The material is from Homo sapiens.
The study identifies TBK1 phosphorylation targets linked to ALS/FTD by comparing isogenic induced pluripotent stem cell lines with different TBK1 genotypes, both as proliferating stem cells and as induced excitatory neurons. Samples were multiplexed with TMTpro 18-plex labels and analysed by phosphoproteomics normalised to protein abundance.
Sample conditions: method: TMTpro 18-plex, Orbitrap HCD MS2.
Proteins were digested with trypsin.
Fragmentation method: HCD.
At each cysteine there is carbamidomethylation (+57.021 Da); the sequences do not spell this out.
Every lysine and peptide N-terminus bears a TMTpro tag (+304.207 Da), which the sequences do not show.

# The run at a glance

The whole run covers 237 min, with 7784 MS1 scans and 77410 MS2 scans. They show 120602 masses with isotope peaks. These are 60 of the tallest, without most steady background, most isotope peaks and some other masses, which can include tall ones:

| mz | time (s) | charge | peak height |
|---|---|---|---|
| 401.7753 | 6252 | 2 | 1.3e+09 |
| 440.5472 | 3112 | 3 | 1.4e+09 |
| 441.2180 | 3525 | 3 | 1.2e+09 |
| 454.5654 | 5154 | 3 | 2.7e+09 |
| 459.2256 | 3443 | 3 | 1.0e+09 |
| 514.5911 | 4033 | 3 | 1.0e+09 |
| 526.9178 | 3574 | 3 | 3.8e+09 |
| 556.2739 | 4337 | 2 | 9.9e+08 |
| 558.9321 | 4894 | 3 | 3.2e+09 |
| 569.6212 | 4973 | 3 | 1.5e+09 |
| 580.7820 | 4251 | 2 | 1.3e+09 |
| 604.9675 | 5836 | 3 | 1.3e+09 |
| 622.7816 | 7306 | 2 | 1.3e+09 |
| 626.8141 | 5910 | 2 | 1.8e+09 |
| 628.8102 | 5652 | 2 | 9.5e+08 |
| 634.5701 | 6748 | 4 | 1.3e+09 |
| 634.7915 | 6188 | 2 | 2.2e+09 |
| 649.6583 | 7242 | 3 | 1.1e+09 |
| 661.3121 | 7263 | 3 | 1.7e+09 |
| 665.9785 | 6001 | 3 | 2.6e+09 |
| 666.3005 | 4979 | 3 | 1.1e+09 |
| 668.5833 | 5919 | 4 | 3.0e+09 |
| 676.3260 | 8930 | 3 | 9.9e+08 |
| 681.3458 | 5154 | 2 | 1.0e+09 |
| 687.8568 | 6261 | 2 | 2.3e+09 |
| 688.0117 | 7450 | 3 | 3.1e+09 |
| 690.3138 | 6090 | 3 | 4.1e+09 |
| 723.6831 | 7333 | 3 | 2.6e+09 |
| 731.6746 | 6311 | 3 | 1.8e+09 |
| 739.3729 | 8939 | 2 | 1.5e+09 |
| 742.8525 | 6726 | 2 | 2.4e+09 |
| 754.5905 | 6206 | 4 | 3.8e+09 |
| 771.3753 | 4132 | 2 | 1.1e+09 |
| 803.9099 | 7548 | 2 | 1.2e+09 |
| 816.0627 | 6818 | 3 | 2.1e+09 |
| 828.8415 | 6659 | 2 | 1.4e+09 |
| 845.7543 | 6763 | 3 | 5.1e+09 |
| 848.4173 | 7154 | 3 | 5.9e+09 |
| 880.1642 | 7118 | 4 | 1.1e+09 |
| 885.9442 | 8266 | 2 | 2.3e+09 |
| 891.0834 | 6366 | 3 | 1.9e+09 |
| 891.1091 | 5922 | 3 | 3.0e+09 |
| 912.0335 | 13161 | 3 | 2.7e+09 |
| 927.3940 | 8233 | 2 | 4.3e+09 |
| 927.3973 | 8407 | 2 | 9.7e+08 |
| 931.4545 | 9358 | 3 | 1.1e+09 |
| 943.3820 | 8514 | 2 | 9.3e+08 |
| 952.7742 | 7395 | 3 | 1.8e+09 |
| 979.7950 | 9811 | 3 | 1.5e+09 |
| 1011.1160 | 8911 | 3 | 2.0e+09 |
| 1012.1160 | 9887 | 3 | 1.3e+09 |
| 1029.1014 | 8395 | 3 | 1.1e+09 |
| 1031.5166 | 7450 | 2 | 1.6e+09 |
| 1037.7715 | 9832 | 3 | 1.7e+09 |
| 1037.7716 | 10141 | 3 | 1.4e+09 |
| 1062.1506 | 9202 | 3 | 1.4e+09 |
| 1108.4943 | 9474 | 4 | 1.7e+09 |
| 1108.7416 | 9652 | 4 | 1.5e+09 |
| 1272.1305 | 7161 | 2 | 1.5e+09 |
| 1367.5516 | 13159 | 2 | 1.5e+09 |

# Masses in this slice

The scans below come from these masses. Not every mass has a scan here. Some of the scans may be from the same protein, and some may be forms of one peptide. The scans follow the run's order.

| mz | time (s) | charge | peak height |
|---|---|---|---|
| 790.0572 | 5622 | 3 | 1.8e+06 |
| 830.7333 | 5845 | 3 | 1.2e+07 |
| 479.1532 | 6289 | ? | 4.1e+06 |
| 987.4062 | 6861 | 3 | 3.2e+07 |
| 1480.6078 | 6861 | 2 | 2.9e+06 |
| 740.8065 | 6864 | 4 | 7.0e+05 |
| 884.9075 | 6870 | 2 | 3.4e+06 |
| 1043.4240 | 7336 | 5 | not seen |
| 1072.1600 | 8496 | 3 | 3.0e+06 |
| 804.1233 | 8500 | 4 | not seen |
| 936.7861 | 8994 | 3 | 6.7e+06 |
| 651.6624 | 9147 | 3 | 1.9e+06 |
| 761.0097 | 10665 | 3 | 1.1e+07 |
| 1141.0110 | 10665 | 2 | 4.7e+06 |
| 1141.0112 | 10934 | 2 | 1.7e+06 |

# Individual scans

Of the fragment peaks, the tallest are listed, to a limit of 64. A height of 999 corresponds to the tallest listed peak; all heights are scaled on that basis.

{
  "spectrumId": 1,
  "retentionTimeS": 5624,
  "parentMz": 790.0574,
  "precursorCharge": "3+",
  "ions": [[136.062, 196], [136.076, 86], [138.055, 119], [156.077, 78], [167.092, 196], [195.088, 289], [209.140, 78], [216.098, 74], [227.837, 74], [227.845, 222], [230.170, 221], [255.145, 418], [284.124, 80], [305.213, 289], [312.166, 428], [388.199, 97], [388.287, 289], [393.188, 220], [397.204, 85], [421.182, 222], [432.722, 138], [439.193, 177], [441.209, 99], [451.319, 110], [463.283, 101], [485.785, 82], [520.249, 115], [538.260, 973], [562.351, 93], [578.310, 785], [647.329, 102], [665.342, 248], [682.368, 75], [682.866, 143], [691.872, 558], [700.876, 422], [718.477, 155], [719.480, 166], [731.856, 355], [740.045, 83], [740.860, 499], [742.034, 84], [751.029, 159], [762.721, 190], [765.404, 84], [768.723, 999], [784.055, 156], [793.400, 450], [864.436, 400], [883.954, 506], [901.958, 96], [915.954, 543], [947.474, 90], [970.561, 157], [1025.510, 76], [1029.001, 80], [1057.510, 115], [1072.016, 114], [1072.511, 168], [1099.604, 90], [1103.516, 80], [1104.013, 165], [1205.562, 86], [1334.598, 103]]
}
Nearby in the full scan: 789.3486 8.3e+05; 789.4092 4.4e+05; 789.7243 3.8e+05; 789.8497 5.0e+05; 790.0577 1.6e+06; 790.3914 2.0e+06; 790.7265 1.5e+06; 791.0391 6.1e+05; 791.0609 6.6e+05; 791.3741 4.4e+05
Fragment assignments: y2+ +HV 255.145, y3+ +G 312.166, y4+ +E 441.209, y5+ +P 538.260, y6+ +K 970.561, y6++ 485.785, y7+ +E 1099.604, b2+ +GT 463.283, b3+ +D 578.310, b4+ +S 665.342, b5+ +Q 793.400, b6+ +A 864.436, b11++ 915.954, b13++ +PE 1029.001, b14++ +G 1057.510, y5-H2O+ 520.249, b4-H2O+ 647.329, b7-CH4SO+ 947.474, b9-CH4SO+ 1205.562, b10-CH4SO+ 1334.598, a5+ 765.404, parent-CH4SO+++ 768.723, parent-H2O+++ 784.055, int PEG 284.124, int PEGH 421.182, intact tag 305.213
Sequence: GTDSQAM[+15.9949]EEEKPEGHV (very high)
Protein: Peptidyl-prolyl cis-trans isomerase FKBP5 (FKBP5, Q13451)

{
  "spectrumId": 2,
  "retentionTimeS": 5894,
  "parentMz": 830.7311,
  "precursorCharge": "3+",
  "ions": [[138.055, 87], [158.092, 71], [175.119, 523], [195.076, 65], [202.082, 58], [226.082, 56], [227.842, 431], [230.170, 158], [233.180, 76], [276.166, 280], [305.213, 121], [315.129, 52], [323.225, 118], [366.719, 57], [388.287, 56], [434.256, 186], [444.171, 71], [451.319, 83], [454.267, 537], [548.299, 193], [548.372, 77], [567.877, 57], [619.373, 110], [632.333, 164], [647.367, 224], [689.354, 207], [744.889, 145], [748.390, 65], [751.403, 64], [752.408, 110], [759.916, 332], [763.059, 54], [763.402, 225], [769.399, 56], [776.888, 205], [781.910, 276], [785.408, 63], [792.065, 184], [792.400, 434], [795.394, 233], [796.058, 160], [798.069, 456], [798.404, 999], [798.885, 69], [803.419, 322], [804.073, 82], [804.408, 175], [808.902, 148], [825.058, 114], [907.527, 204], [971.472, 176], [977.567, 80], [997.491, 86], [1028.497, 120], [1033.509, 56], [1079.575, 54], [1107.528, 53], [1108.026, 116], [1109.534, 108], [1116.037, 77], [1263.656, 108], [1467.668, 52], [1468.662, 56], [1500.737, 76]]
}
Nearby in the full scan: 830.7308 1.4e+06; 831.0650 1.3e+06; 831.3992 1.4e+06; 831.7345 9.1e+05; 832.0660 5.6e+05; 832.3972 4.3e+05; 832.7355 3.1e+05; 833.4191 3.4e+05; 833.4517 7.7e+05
Fragment assignments: y1+ +R 175.119, y5+ 907.527, y5++ 454.267, y7+ +GN[+0.9840] 1079.575, b1+ +E 434.256, b2+ +N 548.299, b3+ +V 647.367, b7+ 1033.509, y1-NH3+ 158.092, b5-H2O+ 803.419, b5-NH3+ 804.408, a3+ 619.373, parent-H3PO4+++ 798.069, parent-NH3+++ 825.058, intact tag 305.213, parent-H3PO4+++ M+1 798.404
Sequence: ENVSSPDNPS[+79.9663]GN[+0.9840]GKQDR (low)
Protein: Serine/threonine-protein kinase WNK3 (WNK3, Q9BYP7), if the peptide is right

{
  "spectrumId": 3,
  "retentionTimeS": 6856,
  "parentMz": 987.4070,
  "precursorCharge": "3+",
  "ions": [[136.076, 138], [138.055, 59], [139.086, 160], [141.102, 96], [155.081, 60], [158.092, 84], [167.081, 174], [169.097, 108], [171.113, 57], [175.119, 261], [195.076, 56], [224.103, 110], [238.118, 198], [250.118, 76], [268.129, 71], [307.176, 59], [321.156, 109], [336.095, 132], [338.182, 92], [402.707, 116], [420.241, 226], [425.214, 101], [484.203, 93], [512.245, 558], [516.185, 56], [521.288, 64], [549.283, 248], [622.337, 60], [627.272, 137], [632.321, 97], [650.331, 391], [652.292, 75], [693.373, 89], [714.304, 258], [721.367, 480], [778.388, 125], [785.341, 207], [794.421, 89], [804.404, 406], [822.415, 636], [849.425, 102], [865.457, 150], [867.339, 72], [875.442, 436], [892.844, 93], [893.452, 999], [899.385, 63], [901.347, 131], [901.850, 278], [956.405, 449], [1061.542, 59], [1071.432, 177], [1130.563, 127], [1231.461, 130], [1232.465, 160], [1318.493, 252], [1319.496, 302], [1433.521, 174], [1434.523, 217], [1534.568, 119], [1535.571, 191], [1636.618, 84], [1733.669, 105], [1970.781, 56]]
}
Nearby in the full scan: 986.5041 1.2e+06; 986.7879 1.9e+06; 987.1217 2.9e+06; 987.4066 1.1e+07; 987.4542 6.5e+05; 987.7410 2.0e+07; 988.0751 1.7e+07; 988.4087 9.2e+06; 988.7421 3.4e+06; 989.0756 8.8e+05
Fragment assignments: y1+ +R 175.119, y2+ +Y 338.182, y3+ +S 425.214, y4+ +S 512.245, y5+ +D 627.272, y6+ +S 714.304, y7+ +A 785.341, y8+ +N 899.385, y9+ +G 956.405, y10+ +D 1071.432, y11+ +C 1231.461, y12+ +S 1318.493, y13+ +D 1433.521, y14+ +T 1534.568, b1+ +D 420.241, b2+ +E 549.283, b3+ +T 650.331, b4+ +A 721.367, b5+ +T 822.415, b6+ +A 893.452, b8+ +PA 1061.542, y1-NH3+ 158.092, y2-NH3+ 321.156, y17-H3PO4++ 901.347, b3-H2O+ 632.321, b5-H2O+ 804.404, b6-H2O+ 875.442, b9-H3PO4+ 1130.563, a2+ 521.288, a3+ 622.337, a4+ 693.373, a5+ 794.421, a6+ 865.457, int AP-CO 141.102, int AP 169.097, int PAS[+79.9663] 336.095, immonium Y 136.076, y17-H3PO4++ M+1 901.850, y11+ M+1 1232.465, y12+ M+1 1319.496, y13+ M+1 1434.523, y14+ M+1 1535.571
Sequence: DETATAPAS[+79.9663]PTTDSCDGNASDSSYR (high)
Protein: FYVE, RhoGEF and PH domain-containing protein 4 (FGD4, Q96M96)

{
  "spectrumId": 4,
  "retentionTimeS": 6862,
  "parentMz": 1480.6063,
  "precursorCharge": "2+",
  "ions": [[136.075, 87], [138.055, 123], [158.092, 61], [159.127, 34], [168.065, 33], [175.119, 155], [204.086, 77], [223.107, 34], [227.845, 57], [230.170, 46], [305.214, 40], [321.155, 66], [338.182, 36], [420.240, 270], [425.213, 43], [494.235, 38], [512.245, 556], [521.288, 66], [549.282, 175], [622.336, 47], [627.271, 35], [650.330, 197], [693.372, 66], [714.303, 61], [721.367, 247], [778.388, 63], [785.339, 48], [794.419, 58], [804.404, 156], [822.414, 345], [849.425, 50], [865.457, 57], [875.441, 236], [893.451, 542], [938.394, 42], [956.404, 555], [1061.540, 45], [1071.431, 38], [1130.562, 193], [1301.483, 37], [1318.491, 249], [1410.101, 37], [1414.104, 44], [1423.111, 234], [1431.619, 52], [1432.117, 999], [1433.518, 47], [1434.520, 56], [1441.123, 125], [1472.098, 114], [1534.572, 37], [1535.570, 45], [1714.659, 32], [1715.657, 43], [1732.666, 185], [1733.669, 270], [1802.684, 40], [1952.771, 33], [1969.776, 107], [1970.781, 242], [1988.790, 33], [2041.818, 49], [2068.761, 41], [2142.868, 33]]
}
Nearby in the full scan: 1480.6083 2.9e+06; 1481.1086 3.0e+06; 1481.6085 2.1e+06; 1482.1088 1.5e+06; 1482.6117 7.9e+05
Same neutral mass as scan 3, at another charge and at about the same time. Shared peaks include that scan's y5+, y6+, y7+, y9+, y10+, y12+, y13+ and y14+.
Fragment assignments: y1+ +R 175.119, y2+ +Y 338.182, y3+ +S 425.213, y4+ +S 512.245, y5+ +D 627.271, y6+ +S 714.303, y7+ +A 785.339, y9+ +GN 956.404, y10+ +D 1071.431, y12+ +SC 1318.491, y13+ +D 1433.518, y14+ +T 1534.572, y16+ +PT 1732.666, b1+ +D 420.240, b2+ +E 549.282, b3+ +T 650.330, b4+ +A 721.367, b5+ +T 822.414, b6+ +A 893.451, b8+ +PA 1061.540, y1-NH3+ 158.092, y2-NH3+ 321.155, y4-H2O+ 494.235, y9-H2O+ 938.394, y16-H2O+ 1714.659, y19-H3PO4+ 1969.776, b5-H2O+ 804.404, b6-H2O+ 875.441, b9-H3PO4+ 1130.562, a2+ 521.288, a3+ 622.336, a4+ 693.372, a5+ 794.419, a6+ 865.457, parent-H3PO4++ 1431.619, parent-NH3++ 1472.098, immonium Y 136.075, intact tag 305.214, y13+ M+1 1434.520, y14+ M+1 1535.570, y16-H2O+ M+1 1715.657, y16+ M+1 1733.669, y19-H3PO4+ M+1 1970.781
Sequence: DETATAPAS[+79.9663]PTTDSCDGNASDSSYR (very high)
Protein: FYVE, RhoGEF and PH domain-containing protein 4 (FGD4, Q96M96)

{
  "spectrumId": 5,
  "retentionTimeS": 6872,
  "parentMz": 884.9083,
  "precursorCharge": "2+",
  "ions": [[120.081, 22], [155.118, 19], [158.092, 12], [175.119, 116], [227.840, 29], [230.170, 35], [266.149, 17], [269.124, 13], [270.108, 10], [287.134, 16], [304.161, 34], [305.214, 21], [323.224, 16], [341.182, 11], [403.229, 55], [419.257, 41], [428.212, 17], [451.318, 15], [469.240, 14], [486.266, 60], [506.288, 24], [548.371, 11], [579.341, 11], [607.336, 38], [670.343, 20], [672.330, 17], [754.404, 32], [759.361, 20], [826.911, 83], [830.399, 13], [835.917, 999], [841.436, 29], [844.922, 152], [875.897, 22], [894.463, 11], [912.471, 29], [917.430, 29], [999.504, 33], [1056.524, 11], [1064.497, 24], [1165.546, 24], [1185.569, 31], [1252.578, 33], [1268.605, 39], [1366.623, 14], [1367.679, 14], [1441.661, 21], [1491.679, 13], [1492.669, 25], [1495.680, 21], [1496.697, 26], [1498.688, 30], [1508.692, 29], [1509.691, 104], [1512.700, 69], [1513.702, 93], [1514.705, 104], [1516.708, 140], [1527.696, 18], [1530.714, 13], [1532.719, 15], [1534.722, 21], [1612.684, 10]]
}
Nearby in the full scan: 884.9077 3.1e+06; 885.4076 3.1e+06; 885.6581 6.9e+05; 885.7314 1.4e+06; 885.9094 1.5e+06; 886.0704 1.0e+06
Fragment assignments: y1+ +R 175.119, y2+ +E 304.161, y3+ +V 403.229, b1+ +N 419.257, b2+ +S 506.288, b3+ +T 607.336, b4+ +F 754.404, b5+ +S 841.436, b6+ +A 912.471, b7+ +S 999.504, b8+ +G 1056.524, b9+ +E 1185.569, y1-NH3+ 158.092, y2-NH3+ 287.134, y4-H3PO4+ 486.266, y6-H3PO4+ 672.330, y7-H3PO4+ 759.361, y8-H3PO4+ 830.399, y9-H3PO4+ 917.430, y10-H3PO4+ 1064.497, y11-H3PO4+ 1165.546, y12-H3PO4+ 1252.578, b6-H2O+ 894.463, b10-H3PO4+ 1268.605, b11-H3PO4+ 1367.679, a3+ 579.341, parent-H3PO4++ 835.917, parent-H2O++ 875.897, immonium F 120.081, intact tag 305.214
Sequence: NSTFSASGET[+79.9663]VER (very high)
Protein: Serine/threonine-protein kinase WNK3 (WNK3, Q9BYP7)

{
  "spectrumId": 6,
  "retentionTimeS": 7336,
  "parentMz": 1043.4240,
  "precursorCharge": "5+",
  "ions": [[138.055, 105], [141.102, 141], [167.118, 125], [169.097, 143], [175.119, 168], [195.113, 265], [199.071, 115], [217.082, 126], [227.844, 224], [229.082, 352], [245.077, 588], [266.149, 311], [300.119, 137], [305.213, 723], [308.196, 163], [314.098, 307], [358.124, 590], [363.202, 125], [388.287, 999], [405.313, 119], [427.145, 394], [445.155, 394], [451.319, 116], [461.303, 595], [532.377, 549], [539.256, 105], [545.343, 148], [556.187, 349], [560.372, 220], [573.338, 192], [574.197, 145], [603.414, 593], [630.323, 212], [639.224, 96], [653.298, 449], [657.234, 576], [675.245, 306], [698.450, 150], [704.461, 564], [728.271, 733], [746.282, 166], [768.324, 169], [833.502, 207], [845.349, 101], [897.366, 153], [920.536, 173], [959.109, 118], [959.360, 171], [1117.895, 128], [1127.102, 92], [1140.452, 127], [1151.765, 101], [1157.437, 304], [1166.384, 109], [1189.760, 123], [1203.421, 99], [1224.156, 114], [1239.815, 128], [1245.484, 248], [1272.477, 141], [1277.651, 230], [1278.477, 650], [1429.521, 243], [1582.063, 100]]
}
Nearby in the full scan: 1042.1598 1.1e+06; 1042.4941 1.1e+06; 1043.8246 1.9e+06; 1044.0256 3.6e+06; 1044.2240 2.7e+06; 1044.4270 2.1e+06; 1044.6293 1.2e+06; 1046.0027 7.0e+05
Fragment assignments: none
Sequence: no confident match

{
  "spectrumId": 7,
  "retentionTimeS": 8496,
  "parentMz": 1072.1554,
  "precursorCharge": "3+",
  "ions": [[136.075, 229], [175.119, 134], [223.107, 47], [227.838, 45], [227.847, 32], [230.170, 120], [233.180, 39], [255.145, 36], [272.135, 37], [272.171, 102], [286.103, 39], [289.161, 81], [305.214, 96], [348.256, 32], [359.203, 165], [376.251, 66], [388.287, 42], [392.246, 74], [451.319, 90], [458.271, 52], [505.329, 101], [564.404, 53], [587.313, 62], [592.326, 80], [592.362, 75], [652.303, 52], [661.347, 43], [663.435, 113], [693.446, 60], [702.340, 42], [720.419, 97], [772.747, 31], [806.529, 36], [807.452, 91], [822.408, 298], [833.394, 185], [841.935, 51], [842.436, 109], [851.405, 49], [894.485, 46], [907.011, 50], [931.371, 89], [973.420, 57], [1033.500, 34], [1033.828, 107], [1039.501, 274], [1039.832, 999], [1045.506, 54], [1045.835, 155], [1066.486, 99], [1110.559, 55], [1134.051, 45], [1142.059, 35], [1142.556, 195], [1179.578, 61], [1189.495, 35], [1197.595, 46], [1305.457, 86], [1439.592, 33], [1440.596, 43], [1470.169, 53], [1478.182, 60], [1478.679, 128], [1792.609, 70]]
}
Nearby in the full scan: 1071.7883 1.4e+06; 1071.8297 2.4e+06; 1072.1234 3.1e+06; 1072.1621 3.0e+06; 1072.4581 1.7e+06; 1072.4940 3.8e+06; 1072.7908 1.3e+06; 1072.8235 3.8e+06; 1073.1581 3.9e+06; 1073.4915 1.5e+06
Fragment assignments: y1+ +R 175.119, y2+ +N 289.161, y5+ +SFE 652.303, y7+ +GI 822.408, y12++ 841.935, y18++ 1142.059, b1+ +A 376.251, b3+ +TD 592.326, b6+ +S[+79.9663]GD 931.371, y2-NH3+ 272.135, b4-H3PO4+ 661.347, b6-H3PO4+ 833.394, a1+ 348.256, intact tag 305.214, y12++ M+1 842.436, y18++ M+1 1142.556
Sequence: ATDS[+79.9663]GDPASTEDSEKPDGISFENR with an M+1 precursor (high)
Protein: Serine/threonine-protein kinase WNK3 (WNK3, Q9BYP7)

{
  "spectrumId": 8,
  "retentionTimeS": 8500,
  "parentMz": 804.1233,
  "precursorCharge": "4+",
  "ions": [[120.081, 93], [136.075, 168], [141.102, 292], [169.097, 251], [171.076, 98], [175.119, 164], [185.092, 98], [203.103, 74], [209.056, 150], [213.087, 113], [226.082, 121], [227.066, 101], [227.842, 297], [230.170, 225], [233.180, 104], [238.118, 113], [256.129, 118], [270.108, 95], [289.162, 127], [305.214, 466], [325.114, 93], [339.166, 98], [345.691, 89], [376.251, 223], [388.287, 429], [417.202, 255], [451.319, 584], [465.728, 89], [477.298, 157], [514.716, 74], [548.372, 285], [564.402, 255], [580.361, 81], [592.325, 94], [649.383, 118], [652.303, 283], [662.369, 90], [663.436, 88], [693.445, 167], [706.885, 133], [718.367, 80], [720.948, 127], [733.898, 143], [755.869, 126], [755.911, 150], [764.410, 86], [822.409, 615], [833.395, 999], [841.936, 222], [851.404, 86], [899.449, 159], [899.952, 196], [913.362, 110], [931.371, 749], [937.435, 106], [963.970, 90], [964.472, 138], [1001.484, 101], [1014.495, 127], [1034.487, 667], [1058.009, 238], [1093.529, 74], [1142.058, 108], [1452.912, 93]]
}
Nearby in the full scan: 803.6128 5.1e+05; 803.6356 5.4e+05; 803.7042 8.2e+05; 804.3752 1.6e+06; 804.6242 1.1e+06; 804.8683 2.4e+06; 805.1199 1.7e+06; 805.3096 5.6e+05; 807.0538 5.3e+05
Fragment assignments: y1+ +R 175.119, y2+ +N 289.162, y5+ +SFE 652.303, y7+ +GI 822.409, y8+ +D 937.435, y9+ +P 1034.487, y10++ +K 733.898, y12++ +SE 841.936, y13++ +D 899.449, y14++ +E 963.970, y15++ +T 1014.495, y16++ +S 1058.009, y17++ +A 1093.529, y18++ +P 1142.058, b1+ +A 376.251, b2+ +T 477.298, b3+ +D 592.325, b6+ +S[+79.9663]GD 931.371, b5-H3PO4+ 718.367, b6-H3PO4+ 833.395, b6-H2O+ 913.362, b8-H3PO4+ 1001.484, int PA-CO 141.102, int PA 169.097, int DP-CO 185.092, int DP 213.087, int PAS-H2O 238.118, int PAS 256.129, int GDP 270.108, int SEK 649.383, int DSEK 764.410, immonium F 120.081, intact tag 305.214, y13++ M+1 899.952, y14++ M+1 964.472
Sequence: ATDS[+79.9663]GDPASTEDSEKPDGISFENR (very high)
Protein: Serine/threonine-protein kinase WNK3 (WNK3, Q9BYP7)

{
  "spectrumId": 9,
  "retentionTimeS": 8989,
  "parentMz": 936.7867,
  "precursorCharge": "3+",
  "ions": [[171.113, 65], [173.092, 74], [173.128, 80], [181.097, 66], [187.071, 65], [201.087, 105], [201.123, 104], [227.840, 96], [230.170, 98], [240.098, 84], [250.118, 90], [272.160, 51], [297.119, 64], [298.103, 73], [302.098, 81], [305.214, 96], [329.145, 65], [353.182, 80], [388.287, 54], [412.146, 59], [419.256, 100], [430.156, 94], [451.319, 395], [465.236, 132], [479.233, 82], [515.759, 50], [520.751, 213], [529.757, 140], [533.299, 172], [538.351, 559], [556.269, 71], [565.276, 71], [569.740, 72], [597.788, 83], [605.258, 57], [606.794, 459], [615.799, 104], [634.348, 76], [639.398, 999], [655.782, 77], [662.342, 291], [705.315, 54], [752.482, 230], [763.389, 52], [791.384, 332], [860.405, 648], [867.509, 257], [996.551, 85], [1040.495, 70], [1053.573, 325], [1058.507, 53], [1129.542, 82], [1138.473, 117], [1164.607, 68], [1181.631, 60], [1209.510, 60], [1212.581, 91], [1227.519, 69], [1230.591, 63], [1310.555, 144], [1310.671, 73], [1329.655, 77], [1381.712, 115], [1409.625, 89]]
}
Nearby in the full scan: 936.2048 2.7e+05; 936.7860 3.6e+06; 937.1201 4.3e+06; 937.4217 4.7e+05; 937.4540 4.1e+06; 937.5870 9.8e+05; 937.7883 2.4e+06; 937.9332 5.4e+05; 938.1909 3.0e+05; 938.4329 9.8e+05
Fragment assignments: y1+ +K 451.319, y2+ +S 538.351, y3+ +T 639.398, y4+ +I 752.482, y5+ +D 867.509, y6+ +E 996.551, y7+ +G 1053.573, y8+ +Q 1181.631, y9+ +E 1310.671, y10+ +A 1381.712, b1+ +N 419.256, b2+ +N 533.299, b3+ +E 662.342, b4+ +E 791.384, b8+ 1227.519, y8-NH3+ 1164.607, b5-H3PO4+ 860.405, b7-H3PO4+ 1058.507, b7-H2O+ 1138.473, b8-H3PO4+ 1129.542, b8-H2O+ 1209.510, b9-H3PO4+ 1230.591, b9-H2O+ 1310.555, b10-H3PO4+ 1329.655, b10-H2O+ 1409.625, a3+ 634.348, a4+ 763.389, int VA 171.113, int TA 173.092, int TV-CO 173.128, int GE 187.071, int AE 201.087, int TV 201.123, int ATV 272.160, int GED 302.098, int AEQ 329.145, int QGED 430.156, intact tag 305.214
Sequence: NNEES[+79.9663]PTATVAEQGEDITSK (very high)
Protein: Peptidyl-prolyl cis-trans isomerase FKBP5 (FKBP5, Q13451)

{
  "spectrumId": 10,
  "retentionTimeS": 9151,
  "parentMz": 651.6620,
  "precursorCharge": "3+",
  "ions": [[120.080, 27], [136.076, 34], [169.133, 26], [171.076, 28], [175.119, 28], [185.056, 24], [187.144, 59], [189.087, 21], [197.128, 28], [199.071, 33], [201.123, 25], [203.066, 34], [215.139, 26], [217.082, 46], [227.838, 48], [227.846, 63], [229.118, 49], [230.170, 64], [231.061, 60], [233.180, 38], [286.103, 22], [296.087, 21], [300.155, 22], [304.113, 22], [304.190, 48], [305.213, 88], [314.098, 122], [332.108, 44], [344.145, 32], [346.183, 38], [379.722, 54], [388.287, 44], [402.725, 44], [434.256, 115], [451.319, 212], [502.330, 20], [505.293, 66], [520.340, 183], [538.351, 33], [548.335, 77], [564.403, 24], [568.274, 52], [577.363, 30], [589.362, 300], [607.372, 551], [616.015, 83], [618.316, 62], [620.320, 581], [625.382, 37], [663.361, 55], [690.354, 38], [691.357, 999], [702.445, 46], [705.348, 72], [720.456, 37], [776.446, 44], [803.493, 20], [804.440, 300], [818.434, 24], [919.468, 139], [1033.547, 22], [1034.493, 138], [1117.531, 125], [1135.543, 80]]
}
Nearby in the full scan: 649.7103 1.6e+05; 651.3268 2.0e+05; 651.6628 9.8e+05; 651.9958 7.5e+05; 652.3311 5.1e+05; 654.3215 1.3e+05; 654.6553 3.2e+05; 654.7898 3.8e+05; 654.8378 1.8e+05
Fragment assignments: y1+ +K 451.319, y2+ +S[+79.9663] 618.316, y3+ +S 705.348, y4+ +L 818.434, b1+ +E 434.256, b2+ +A 505.293, b3+ +D 620.320, b4+ +A 691.357, b5+ +I 804.440, b6+ +D 919.468, b7+ +D 1034.493, b8+ +T 1135.543, y2-H3PO4+ 520.340, y3-H3PO4+ 607.372, y3-H3PO4++ 304.190, y4-H3PO4+ 720.456, b8-H2O+ 1117.531, a4+ 663.361, a5+ 776.446, int TL-CO 187.144, int DT-CO 189.087, int TL-H2O 197.128, int DT-H2O 199.071, int LS 201.123, int DD-CO 203.066, int TL 215.139, int DT 217.082, int ID 229.118, int DD 231.061, int DAI 300.155, int DDT-H2O 314.098, int DDT 332.108, int IDD 344.145, intact tag 305.213
Sequence: EADAIDDTLSS[+79.9663]K (very high)
Protein: Disheveled-associated activator of morphogenesis 1 (DAAM1, Q9Y4D1)

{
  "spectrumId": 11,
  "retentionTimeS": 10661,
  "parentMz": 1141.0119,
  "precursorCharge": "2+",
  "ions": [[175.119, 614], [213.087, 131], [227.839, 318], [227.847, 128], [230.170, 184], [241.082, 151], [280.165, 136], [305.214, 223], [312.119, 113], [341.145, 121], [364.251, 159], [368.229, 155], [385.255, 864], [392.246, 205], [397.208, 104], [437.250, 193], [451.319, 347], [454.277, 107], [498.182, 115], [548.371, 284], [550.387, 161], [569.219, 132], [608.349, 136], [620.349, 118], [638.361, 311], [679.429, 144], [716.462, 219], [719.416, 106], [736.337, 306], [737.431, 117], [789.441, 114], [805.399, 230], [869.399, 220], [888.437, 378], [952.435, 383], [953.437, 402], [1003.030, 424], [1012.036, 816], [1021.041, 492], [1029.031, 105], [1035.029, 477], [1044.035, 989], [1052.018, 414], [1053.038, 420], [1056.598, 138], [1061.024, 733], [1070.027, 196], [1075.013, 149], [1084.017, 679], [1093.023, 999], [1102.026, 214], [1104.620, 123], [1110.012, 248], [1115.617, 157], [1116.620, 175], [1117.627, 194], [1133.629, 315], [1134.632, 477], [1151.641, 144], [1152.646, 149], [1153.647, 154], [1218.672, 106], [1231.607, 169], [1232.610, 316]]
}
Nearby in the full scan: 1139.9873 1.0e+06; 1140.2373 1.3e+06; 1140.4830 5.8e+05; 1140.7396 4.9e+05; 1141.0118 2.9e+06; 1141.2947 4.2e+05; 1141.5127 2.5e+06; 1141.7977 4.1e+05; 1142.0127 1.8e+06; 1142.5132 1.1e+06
Fragment assignments: y1+ +R 175.119, y3+ +PL 385.255, y6+ +PSS[+79.9663] 736.337, y11+ 1231.607, b1+ +S 392.246, b6+ 869.399, y3-NH3+ 368.229, y4-H3PO4+ 454.277, y6-H3PO4+ 638.361, y7-H3PO4+ 737.431, y11-H3PO4+ 1133.629, b6-CH4SO+ 805.399, b7-H3PO4+ 952.435, a1+ 364.251, int PGLE 397.208, intact tag 305.214, b7-H3PO4+ M+1 953.437
Sequence: SM[+15.9949]GTGDT[+79.9663]PGLEVPSS[+79.9663]PLR (high)
Protein: Zinc finger C3HC-type protein 1 (ZC3HC1, Q86WB0)

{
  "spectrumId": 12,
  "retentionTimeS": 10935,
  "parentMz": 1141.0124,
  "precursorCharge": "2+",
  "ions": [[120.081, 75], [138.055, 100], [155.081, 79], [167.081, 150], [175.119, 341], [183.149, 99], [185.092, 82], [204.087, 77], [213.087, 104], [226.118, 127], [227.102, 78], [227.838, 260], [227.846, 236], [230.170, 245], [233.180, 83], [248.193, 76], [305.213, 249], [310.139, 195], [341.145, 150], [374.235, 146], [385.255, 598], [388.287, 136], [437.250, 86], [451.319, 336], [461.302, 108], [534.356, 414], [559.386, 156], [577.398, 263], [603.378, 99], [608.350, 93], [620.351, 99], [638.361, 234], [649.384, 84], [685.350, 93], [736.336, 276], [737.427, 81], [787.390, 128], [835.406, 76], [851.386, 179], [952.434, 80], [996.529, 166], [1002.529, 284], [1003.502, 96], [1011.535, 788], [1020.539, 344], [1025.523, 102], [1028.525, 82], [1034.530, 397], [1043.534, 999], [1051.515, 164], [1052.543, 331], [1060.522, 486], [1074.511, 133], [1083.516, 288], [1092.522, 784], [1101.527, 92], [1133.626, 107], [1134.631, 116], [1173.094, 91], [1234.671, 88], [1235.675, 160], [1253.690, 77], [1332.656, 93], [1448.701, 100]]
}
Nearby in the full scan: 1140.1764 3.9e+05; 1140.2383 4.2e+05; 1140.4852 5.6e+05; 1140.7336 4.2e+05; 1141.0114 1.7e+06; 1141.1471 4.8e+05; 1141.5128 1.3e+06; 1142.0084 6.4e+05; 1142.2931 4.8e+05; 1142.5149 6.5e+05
Same precursor as scan 11, but 5 min later. A modification may sit on another residue here, which would move the fragments between the two sites. Recurring here: scan 11's y1+, y3+ and y6+.
Fragment assignments: y1+ +R 175.119, y3+ +PL 385.255, y6+ +PSS[+79.9663] 736.336, y7+ +V 835.406, y12+ 1332.656, y6-H3PO4+ 638.361, y7-H3PO4+ 737.427, y11-H3PO4+ 1133.626, y12-H3PO4+ 1234.671, b6-H3PO4+ 851.386, b7-H3PO4+ 952.434, intact tag 305.213, y11-H3PO4+ M+1 1134.631
Sequence: S[+79.9663]M[+15.9949]GTGDTPGLEVPSS[+79.9663]PLR (high)
Protein: Zinc finger C3HC-type protein 1 (ZC3HC1, Q86WB0)

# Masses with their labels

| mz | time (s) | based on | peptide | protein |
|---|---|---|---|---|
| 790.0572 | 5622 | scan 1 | GTDSQAM[+15.9949]EEEKPEGHV | FKBP5 |
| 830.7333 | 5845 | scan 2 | ENVSSPDNPS[+79.9663]GN[+0.9840]GKQDR (uncertain) | WNK3, if the peptide is right |
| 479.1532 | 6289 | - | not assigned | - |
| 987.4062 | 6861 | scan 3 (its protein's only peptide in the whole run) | DETATAPAS[+79.9663]PTTDSCDGNASDSSYR | FGD4 (rests on one peptide) |
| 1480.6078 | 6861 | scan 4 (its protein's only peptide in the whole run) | DETATAPAS[+79.9663]PTTDSCDGNASDSSYR | FGD4 (rests on one peptide) |
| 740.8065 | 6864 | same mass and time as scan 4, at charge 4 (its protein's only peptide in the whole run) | DETATAPAS[+79.9663]PTTDSCDGNASDSSYR | FGD4 (rests on one peptide) |
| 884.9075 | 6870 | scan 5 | NSTFSASGET[+79.9663]VER | WNK3 |
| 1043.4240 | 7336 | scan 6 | not assigned | - |
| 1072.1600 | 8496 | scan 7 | ATDS[+79.9663]GDPASTEDSEKPDGISFENR with an M+1 precursor | WNK3 |
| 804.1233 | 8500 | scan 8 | ATDS[+79.9663]GDPASTEDSEKPDGISFENR | WNK3 |
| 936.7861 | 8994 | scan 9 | NNEES[+79.9663]PTATVAEQGEDITSK | FKBP5 |
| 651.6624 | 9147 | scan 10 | EADAIDDTLSS[+79.9663]K | DAAM1 |
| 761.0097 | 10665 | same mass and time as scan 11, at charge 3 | SM[+15.9949]GTGDT[+79.9663]PGLEVPSS[+79.9663]PLR | ZC3HC1 |
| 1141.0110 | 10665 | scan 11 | SM[+15.9949]GTGDT[+79.9663]PGLEVPSS[+79.9663]PLR | ZC3HC1 |
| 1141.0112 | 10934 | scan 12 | S[+79.9663]M[+15.9949]GTGDTPGLEVPSS[+79.9663]PLR | ZC3HC1 |

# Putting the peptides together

- Scans 1 and 9: 2 peptides of Peptidyl-prolyl cis-trans isomerase FKBP5 (FKBP5, Q13451). These scans cover residues 9-28 and 442-457 of its 457 residues.
- Scans 5, 7 and 8: 2 peptides of Serine/threonine-protein kinase WNK3 (WNK3, Q9BYP7). These scans cover residues 2-25 and 43-55 of its 1800 residues. Scan 2 may belong here too.